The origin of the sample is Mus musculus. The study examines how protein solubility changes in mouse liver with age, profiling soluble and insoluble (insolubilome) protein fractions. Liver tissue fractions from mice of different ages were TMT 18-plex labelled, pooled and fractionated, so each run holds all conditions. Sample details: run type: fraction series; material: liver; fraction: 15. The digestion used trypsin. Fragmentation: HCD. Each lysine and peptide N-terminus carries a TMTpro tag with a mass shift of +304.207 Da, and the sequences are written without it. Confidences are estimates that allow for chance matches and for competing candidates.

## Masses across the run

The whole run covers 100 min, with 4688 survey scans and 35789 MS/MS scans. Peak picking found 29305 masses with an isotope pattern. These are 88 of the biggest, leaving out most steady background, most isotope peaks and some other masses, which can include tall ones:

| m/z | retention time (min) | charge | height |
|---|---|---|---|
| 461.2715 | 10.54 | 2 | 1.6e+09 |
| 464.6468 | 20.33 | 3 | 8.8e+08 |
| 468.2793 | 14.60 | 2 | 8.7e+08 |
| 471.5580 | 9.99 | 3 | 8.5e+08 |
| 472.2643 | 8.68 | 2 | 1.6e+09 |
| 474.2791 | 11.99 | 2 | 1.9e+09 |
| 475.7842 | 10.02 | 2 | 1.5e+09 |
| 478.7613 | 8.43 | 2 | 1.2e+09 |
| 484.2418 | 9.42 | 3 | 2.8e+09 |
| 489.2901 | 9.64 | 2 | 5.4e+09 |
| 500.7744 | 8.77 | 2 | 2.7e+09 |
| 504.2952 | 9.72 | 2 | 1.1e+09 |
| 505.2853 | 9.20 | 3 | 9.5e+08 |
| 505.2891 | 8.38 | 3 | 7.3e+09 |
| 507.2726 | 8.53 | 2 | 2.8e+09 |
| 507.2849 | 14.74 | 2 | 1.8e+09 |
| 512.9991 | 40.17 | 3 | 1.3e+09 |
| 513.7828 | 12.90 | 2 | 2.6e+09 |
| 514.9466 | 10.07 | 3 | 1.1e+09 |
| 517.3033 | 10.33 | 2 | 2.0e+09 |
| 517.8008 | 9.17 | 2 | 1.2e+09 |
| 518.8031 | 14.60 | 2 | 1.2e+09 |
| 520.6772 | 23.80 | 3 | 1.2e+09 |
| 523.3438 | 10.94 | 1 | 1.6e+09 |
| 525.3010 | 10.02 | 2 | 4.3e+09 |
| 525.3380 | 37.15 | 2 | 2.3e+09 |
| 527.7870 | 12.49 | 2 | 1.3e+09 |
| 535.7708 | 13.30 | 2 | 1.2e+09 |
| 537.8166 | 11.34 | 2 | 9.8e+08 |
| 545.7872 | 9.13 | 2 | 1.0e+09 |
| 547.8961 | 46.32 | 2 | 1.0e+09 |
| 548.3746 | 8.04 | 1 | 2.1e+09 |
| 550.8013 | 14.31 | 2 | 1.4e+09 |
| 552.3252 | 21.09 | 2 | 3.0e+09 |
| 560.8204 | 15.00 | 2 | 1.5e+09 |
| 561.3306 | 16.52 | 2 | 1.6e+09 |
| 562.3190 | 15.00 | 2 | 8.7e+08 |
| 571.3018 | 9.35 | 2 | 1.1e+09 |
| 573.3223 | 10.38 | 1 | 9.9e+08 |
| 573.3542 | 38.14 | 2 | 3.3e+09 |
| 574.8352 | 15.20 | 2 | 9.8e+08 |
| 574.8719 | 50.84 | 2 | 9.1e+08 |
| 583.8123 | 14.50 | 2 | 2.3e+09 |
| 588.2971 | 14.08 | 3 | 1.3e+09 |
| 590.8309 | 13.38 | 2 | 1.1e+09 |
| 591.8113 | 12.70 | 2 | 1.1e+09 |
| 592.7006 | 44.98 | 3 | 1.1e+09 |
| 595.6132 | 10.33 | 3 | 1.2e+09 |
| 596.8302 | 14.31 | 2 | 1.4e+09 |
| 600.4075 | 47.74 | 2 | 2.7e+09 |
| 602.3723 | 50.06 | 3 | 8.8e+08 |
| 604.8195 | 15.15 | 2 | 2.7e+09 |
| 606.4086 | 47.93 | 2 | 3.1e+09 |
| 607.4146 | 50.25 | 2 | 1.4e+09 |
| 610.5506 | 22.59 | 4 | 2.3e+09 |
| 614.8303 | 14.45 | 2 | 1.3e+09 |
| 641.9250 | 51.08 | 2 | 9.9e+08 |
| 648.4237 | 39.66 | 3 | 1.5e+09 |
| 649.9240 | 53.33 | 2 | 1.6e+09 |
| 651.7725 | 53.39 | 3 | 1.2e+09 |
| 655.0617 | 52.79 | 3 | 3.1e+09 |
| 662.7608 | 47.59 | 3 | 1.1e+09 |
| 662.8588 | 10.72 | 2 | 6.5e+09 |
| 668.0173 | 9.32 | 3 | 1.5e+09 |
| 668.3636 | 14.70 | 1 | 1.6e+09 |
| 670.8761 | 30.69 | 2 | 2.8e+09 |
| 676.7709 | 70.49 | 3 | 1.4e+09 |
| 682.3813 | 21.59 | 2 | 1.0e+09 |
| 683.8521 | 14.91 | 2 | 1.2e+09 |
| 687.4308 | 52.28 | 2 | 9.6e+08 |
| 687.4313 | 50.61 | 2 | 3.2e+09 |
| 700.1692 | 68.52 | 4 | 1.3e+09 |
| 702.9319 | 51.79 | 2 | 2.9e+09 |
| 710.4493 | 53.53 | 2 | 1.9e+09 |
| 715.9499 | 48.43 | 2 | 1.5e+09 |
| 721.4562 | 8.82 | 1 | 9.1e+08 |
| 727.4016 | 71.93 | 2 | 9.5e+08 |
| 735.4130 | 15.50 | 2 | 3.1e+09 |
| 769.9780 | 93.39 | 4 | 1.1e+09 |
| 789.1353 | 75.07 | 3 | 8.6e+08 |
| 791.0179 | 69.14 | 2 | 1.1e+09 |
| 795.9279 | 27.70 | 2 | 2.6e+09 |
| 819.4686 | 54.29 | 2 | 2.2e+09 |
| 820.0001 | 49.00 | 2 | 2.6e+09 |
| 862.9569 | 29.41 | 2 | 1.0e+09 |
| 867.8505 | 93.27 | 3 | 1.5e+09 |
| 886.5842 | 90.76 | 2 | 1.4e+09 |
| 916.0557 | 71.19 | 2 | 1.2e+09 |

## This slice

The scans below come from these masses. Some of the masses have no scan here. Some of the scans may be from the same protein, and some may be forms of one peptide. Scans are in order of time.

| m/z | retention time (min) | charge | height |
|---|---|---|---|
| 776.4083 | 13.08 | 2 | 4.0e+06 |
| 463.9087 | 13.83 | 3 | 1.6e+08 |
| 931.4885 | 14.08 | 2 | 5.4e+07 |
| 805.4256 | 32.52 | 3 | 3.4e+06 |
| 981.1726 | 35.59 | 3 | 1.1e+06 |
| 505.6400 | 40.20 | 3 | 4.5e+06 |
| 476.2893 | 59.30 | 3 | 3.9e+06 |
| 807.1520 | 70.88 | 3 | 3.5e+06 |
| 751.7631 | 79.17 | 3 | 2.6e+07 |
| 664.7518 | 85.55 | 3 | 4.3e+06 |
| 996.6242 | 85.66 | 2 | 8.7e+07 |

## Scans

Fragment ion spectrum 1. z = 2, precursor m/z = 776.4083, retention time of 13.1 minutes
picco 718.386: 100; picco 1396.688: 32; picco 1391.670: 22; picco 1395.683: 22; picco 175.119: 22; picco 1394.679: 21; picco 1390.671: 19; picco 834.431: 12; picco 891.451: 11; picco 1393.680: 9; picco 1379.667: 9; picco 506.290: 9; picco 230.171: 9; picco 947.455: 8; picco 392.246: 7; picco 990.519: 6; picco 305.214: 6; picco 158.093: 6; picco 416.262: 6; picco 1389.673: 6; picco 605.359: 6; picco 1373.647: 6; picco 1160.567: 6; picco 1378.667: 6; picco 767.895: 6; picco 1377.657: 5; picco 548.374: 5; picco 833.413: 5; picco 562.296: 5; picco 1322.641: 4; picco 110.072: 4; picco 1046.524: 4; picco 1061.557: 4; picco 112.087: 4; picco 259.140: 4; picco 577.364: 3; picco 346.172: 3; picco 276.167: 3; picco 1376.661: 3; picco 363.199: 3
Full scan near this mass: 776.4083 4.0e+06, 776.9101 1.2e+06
Peak labels: 718.386 is y7 | 175.119 is y1 | 834.431 is b5 | 891.451 is b6 | 506.290 is b2 | 947.455 is y9 | 392.246 is b1 | 990.519 is b7 | 305.214 is tag ion | 158.093 is y1-NH3 | 605.359 is b3 | 1160.567 is y11 | 767.895 is precursor-NH3^2 | 833.413 is y8 | 562.296 is y5 | 1046.524 is y10 | 1061.557 is b8 | 112.087 is immonium R-NH3 | 259.140 is y2-NH3 | 577.364 is a3 | 346.172 is y3-NH3 | 276.167 is y2 | 363.199 is y3
Candidate: SNVNDGVAQSTR
Certainty: firm
From: Triosephosphate isomerase (Tpi1, P17751)

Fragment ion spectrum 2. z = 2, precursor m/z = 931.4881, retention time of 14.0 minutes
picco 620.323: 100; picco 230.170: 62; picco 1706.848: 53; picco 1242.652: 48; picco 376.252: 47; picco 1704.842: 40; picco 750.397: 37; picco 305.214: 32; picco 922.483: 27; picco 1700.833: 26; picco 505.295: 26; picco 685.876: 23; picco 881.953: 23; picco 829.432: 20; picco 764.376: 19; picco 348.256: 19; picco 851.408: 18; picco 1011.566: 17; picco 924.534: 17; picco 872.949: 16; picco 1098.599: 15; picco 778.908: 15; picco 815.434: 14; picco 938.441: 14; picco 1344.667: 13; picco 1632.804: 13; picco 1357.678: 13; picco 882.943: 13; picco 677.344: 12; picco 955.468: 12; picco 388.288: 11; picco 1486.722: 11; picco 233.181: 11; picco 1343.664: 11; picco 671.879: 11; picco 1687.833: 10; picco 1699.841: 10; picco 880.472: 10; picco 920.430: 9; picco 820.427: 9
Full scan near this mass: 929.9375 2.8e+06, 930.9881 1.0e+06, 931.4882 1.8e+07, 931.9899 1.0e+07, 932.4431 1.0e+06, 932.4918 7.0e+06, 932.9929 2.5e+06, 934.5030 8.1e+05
Peak labels: 620.323 is b3 | 1242.652 is y10 | 376.252 is b1 | 750.397 is b9^2 | 305.214 is tag ion | 922.483 is precursor-H2O^2 | 505.295 is b2 | 685.876 is b8^2 | 829.432 is b11^2 | 764.376 is b5 | 348.256 is a1 | 851.408 is b6 | 1011.566 is y7 | 924.534 is y6 | 872.949 is b12^2 | 1098.599 is y8 | 778.908 is b10^2 | 938.441 is b7 | 1357.678 is y11 | 677.344 is b4 | 1486.722 is y12 | 920.430 is b7-H2O | 820.427 is b11-H2O^2
Candidate: AEDGSSSKEGTSV
Certainty: firm
From: Ribosome-binding protein 1 (Rrbp1, Q99PL5)

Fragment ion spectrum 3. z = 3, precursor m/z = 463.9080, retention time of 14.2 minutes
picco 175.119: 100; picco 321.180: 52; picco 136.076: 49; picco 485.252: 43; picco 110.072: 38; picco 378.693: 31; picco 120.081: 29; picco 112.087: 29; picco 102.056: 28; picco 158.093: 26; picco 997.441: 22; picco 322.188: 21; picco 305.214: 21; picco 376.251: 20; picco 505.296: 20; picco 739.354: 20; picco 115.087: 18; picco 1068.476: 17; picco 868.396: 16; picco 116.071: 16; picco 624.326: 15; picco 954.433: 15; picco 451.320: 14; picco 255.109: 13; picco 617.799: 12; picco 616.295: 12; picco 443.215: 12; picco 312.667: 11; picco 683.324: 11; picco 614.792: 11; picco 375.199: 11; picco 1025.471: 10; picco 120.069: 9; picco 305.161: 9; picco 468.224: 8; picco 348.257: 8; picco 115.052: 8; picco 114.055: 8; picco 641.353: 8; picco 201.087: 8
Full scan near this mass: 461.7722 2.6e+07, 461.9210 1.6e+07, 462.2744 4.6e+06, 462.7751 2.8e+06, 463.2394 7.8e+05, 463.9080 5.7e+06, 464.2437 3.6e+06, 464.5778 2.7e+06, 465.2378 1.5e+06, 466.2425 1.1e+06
Peak labels: 175.119 is y1 | 321.180 is y4^2 | 136.076 is immonium Y | 485.252 is y3 | 378.693 is y5^2 | 120.081 is immonium F | 112.087 is immonium R-NH3 | 102.056 is immonium E | 158.093 is y1-NH3 | 997.441 is y7-NH3 | 322.188 is y2 | 305.214 is tag ion | 376.251 is b1 | 505.296 is b2 | 739.354 is y5-NH3 | 868.396 is y6-NH3 | 624.326 is y4-NH3 | 443.215 is y6^2 | 312.667 is y4-NH3^2 | 305.161 is y2-NH3 | 468.224 is y3-NH3 | 348.257 is a1 | 641.353 is y4
Candidate: AEEDRYFR
Certainty: firm
From: ATPase inhibitor, mitochondrial (Atp5if1, O35143)

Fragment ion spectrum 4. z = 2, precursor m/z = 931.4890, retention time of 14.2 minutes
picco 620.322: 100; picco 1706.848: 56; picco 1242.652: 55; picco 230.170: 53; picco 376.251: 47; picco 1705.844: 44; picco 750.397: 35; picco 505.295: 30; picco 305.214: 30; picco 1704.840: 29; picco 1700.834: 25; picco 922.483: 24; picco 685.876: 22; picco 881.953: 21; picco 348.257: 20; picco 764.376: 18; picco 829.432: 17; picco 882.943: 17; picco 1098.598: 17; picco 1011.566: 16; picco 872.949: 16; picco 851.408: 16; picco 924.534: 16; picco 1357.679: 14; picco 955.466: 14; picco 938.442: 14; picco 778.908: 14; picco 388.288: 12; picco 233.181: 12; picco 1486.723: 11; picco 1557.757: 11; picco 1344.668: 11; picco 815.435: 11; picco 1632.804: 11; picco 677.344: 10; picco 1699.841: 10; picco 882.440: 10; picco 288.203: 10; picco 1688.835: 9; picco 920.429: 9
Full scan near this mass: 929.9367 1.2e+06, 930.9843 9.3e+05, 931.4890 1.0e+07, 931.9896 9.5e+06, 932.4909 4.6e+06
The same precursor as scan 2 and at about the same time. Shared peaks include scan 2's b11^2, b12^2, y6, y7, y8, y10, y11 and y12.
Peak labels: 620.322 is b3 | 1242.652 is y10 | 376.251 is b1 | 750.397 is b9^2 | 505.295 is b2 | 305.214 is tag ion | 922.483 is precursor-H2O^2 | 685.876 is b8^2 | 348.257 is a1 | 764.376 is b5 | 829.432 is b11^2 | 1098.598 is y8 | 1011.566 is y7 | 872.949 is b12^2 | 851.408 is b6 | 924.534 is y6 | 1357.679 is y11 | 938.442 is b7 | 778.908 is b10^2 | 1486.723 is y12 | 677.344 is b4 | 920.429 is b7-H2O
Candidate: AEDGSSSKEGTSV
Certainty: firm
From: Ribosome-binding protein 1 (Rrbp1, Q99PL5)

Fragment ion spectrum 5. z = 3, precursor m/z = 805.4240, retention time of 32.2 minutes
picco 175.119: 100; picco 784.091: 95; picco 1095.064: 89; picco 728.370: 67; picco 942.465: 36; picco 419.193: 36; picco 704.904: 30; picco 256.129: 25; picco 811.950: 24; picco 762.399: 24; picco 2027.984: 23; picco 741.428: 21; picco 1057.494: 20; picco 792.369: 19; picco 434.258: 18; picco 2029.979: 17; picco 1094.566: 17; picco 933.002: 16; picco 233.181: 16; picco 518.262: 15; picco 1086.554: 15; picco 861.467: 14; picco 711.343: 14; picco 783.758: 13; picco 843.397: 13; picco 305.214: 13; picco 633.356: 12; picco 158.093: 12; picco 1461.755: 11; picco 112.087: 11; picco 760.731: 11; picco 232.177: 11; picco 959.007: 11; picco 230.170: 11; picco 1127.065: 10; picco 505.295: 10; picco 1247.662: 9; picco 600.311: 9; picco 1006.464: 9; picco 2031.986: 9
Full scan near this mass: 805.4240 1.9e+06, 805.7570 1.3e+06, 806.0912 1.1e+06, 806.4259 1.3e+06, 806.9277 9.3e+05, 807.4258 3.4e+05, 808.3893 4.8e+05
Peak labels: 175.119 is y1 | 784.091 is precursor-CH4SO^3 | 728.370 is y6-CH4SO | 942.465 is y8-CH4SO | 704.904 is b7^2 | 811.950 is b9^2 | 762.399 is b4 | 1057.494 is y9-CH4SO | 792.369 is y6 | 434.258 is b1 | 933.002 is b11^2 | 861.467 is b5 | 843.397 is y7-CH4SO | 305.214 is tag ion | 633.356 is b3 | 158.093 is y1-NH3 | 112.087 is immonium R-NH3 | 505.295 is b2 | 600.311 is y5-CH4SO | 1006.464 is y8
Candidate: EAQEVKDVDQNLM[+15.9949]DR
Certainty: firm
From: Laminin subunit gamma-1 (Lamc1, P02468)

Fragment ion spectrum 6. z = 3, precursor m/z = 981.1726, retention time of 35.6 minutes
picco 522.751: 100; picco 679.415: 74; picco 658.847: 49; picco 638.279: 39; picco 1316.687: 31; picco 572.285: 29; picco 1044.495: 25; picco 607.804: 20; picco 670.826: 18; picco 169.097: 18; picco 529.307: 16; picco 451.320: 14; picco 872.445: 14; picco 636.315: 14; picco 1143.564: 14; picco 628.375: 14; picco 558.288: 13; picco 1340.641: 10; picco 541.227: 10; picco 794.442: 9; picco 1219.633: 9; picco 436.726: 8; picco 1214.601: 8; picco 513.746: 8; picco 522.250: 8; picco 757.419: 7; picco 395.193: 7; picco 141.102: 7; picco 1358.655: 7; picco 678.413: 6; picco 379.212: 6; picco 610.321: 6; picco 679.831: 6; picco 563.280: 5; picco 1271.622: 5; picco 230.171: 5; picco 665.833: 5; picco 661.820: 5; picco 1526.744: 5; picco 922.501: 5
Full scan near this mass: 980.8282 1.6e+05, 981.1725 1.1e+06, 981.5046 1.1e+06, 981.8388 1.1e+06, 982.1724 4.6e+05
Peak labels: 522.751 is b7^2 | 679.415 is y3 | 658.847 is y9^2 | 638.279 is int(PPAEQD) | 1316.687 is y9 | 572.285 is b8^2 | 1044.495 is b7 | 607.804 is b9^2 | 670.826 is b11-H2O^2 | 169.097 is int(PA) | 529.307 is b2 | 451.320 is y1 | 872.445 is b5 | 636.315 is b10^2 | 1143.564 is b8 | 628.375 is b3 | 1340.641 is b11-H2O | 541.227 is int(PAEQD) | 794.442 is y4 | 1219.633 is y8 | 436.726 is b5^2 | 1214.601 is b9 | 513.746 is b7-H2O^2 | 757.419 is b4 | 395.193 is int(PPAE) | 141.102 is int(PA-CO) | 1358.655 is b11 | 379.212 is b4^2 | 610.321 is y8^2 | 679.831 is b11^2 | 563.280 is b8-H2O^2 | 1271.622 is b10 | 1526.744 is b13 | 922.501 is y5
Candidate: SHVEDGDVAGSPAVPPAEQDPMK
Certainty: firm
From: Ribosome-binding protein 1 (Rrbp1, Q99PL5)

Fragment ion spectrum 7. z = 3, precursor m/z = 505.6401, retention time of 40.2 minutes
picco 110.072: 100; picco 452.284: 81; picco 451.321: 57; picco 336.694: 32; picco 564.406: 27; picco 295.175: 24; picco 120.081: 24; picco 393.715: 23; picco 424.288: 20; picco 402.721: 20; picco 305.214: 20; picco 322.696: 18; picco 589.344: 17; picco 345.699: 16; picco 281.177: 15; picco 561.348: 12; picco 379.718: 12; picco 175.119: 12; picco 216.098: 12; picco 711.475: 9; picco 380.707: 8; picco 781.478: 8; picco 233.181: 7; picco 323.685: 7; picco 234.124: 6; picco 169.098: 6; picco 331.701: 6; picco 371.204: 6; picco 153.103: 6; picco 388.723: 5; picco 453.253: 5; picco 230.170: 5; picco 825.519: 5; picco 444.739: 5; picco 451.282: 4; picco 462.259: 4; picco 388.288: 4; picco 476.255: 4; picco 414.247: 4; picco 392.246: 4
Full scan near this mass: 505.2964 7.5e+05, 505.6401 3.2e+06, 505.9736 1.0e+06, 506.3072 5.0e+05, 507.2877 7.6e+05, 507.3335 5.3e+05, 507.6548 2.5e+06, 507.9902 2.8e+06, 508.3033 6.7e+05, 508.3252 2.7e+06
Peak labels: 110.072 is immonium H | 452.284 is b1 | 451.321 is y1 | 336.694 is b3-H2O^2 | 564.406 is y2 | 295.175 is b2^2 | 120.081 is immonium F | 393.715 is b4-H2O^2 | 424.288 is a1 | 402.721 is b4^2 | 305.214 is tag ion | 589.344 is b2 | 345.699 is b3^2 | 561.348 is a2 | 216.098 is int(TN) | 711.475 is y3 | 825.519 is y4 | 476.255 is b5^2
Candidate: FHTNFLK
Certainty: firm
From: FERM, ARHGEF and pleckstrin domain-containing protein 1 (Farp1, F8VPU2)

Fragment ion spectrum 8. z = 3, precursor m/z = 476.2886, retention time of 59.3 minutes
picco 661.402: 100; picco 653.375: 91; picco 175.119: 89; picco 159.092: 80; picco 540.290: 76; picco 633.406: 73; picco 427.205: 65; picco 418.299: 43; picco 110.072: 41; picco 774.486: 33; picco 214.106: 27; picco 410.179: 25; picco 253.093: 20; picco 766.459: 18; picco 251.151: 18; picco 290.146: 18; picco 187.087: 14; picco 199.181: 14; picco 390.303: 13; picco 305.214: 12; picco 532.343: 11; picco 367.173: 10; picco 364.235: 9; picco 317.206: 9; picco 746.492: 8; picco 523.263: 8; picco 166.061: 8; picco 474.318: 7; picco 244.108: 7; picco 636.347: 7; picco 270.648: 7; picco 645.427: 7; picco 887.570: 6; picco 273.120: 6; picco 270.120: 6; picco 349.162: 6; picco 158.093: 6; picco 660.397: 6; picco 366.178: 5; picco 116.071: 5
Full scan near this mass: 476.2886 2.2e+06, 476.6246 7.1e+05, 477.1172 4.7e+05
Peak labels: 661.402 is b3 | 653.375 is y5 | 175.119 is y1 | 159.092 is immonium W | 540.290 is y4 | 633.406 is a3 | 427.205 is y3 | 418.299 is b1 | 110.072 is immonium H | 774.486 is b4 | 214.106 is y3^2 | 410.179 is y3-NH3 | 253.093 is int(HD) | 766.459 is y6 | 251.151 is int(IH) | 290.146 is y2 | 390.303 is a1 | 305.214 is tag ion | 364.235 is int(LIH) | 746.492 is a4 | 523.263 is y4-NH3 | 244.108 is int(GW) | 636.347 is y5-NH3 | 270.648 is y4^2 | 887.570 is b5 | 273.120 is y2-NH3 | 158.093 is y1-NH3 | 366.178 is int(IHD)
Candidate: LGWILIHDR
Certainty: firm
From: Tyrosine aminotransferase (Tat, Q8QZR1)

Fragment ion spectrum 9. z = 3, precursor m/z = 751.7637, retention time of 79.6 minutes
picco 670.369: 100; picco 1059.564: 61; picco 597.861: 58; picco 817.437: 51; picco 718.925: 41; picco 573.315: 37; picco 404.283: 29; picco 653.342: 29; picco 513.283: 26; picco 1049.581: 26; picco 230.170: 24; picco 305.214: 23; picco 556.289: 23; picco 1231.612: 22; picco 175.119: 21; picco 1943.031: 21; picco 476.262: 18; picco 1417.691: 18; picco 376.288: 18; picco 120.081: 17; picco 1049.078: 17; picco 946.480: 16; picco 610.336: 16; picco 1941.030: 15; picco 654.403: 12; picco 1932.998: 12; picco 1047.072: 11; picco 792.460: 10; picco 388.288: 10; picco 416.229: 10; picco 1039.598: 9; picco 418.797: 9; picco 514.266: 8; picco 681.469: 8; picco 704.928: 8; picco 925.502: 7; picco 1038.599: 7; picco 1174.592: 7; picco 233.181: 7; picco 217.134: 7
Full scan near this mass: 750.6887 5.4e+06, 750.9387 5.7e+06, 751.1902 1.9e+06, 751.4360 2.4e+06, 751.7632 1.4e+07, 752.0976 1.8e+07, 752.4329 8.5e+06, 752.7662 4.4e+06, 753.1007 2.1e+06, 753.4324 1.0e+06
Peak labels: 670.369 is y6 | 1059.564 is y9 | 597.861 is b5^2 | 817.437 is y7 | 718.925 is b7^2 | 573.315 is y5 | 404.283 is b1 | 653.342 is y6-NH3 | 305.214 is tag ion | 556.289 is y5-NH3 | 1231.612 is y11 | 175.119 is y1 | 476.262 is y4 | 1417.691 is y12 | 376.288 is a1 | 120.081 is immonium F | 946.480 is y8 | 654.403 is b6^2 | 792.460 is b8^2 | 418.797 is b2^2 | 925.502 is y13^2 | 1174.592 is y10
Candidate: VKWGDIEFPPPFGR
Certainty: firm
From: ATP-citrate synthase (Acly, Q91V92)

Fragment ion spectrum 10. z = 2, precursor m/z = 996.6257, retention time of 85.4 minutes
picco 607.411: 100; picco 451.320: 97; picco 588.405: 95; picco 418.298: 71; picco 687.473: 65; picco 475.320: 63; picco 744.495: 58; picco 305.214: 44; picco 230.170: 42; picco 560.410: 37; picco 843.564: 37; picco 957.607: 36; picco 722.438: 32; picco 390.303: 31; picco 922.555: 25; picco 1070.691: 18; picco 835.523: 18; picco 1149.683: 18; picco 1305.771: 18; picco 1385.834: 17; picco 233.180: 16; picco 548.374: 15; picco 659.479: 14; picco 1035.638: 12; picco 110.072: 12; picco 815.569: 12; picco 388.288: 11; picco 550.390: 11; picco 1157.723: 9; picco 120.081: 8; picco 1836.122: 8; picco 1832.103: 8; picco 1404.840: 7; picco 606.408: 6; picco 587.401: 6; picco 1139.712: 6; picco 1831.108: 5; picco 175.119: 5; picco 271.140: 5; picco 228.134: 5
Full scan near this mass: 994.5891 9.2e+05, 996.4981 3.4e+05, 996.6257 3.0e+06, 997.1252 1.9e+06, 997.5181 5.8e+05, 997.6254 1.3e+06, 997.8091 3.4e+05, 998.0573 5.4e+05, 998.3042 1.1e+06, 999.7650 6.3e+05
Peak labels: 607.411 is y3 | 451.320 is y1 | 588.405 is b3 | 418.298 is b1 | 687.473 is b4 | 475.320 is b2 | 744.495 is b5 | 305.214 is tag ion | 560.410 is a3 | 843.564 is b6 | 957.607 is b7 | 722.438 is y4 | 390.303 is a1 | 922.555 is y6 | 1070.691 is b8 | 835.523 is y5 | 1149.683 is y8 | 1305.771 is y10 | 1385.834 is b11 | 659.479 is a4 | 1035.638 is y7 | 815.569 is a6 | 550.390 is y2 | 1157.723 is b9 | 1404.840 is y11 | 1139.712 is b9-H2O | 271.140 is int(GVN) | 228.134 is int(NL)
Candidate: LGLVGVNLSLDGVK
Certainty: firm
From: ATP-citrate synthase (Acly, Q91V92)

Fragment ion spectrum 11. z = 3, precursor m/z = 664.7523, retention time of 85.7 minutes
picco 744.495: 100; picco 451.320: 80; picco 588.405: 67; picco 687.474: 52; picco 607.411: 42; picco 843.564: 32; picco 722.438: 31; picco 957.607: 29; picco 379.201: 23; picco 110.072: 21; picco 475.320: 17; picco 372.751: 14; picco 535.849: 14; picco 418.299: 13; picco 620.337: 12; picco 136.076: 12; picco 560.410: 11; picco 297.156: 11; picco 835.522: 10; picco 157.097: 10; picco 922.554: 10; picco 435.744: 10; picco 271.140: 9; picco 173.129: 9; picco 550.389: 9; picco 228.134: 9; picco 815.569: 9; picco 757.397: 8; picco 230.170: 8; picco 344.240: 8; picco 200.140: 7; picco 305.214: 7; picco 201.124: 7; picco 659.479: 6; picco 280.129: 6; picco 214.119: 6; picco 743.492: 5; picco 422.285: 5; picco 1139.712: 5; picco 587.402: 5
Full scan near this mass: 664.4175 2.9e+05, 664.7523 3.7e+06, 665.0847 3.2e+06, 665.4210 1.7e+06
The same neutral mass as scan 10, at another charge and at about the same time. Shared peaks include that scan's b6, b7, y1, y2, y3, y4, y5 and y6.
Peak labels: 744.495 is b5 | 451.320 is y1 | 588.405 is b3 | 687.474 is b4 | 607.411 is y3 | 843.564 is b6 | 722.438 is y4 | 957.607 is b7 | 475.320 is b2 | 418.299 is b1 | 560.410 is a3 | 835.522 is y5 | 157.097 is int(VG) | 922.554 is y6 | 271.140 is int(GVN) | 173.129 is int(LS-CO) | 550.389 is y2 | 228.134 is int(NL) | 815.569 is a6 | 200.140 is int(NL-CO) | 305.214 is tag ion | 201.124 is int(LS) | 659.479 is a4 | 214.119 is int(VN) | 1139.712 is b9-H2O
Candidate: LGLVGVNLSLDGVK
Certainty: firm
From: ATP-citrate synthase (Acly, Q91V92)

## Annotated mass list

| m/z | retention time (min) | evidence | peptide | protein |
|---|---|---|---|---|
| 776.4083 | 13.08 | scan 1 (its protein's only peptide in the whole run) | SNVNDGVAQSTR | Tpi1 (rests on one peptide) |
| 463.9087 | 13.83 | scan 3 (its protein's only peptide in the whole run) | AEEDRYFR | Atp5if1 (rests on one peptide) |
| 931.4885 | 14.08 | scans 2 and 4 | AEDGSSSKEGTSV | Rrbp1 |
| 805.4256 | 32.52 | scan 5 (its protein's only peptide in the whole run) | EAQEVKDVDQNLM[+15.9949]DR | Lamc1 (rests on one peptide) |
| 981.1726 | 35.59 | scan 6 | SHVEDGDVAGSPAVPPAEQDPMK | Rrbp1 |
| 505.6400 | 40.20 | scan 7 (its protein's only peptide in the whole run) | FHTNFLK | Farp1 (rests on one peptide) |
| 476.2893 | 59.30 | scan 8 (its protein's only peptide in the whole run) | LGWILIHDR | Tat (rests on one peptide) |
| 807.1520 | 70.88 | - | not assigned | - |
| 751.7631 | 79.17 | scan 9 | VKWGDIEFPPPFGR | Acly |
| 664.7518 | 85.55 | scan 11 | LGLVGVNLSLDGVK | Acly |
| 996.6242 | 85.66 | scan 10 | LGLVGVNLSLDGVK | Acly |

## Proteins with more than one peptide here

- Scans 2, 4 and 6: 2 peptides of Ribosome-binding protein 1 (Rrbp1, Q99PL5). These scans cover residues 1462-1484 and 1593-1605 of its 1605 residues.
- Scans 9, 10 and 11: 2 peptides of ATP-citrate synthase (Acly, Q91V92). These scans cover residues 69-82 and 231-244 of its 1091 residues.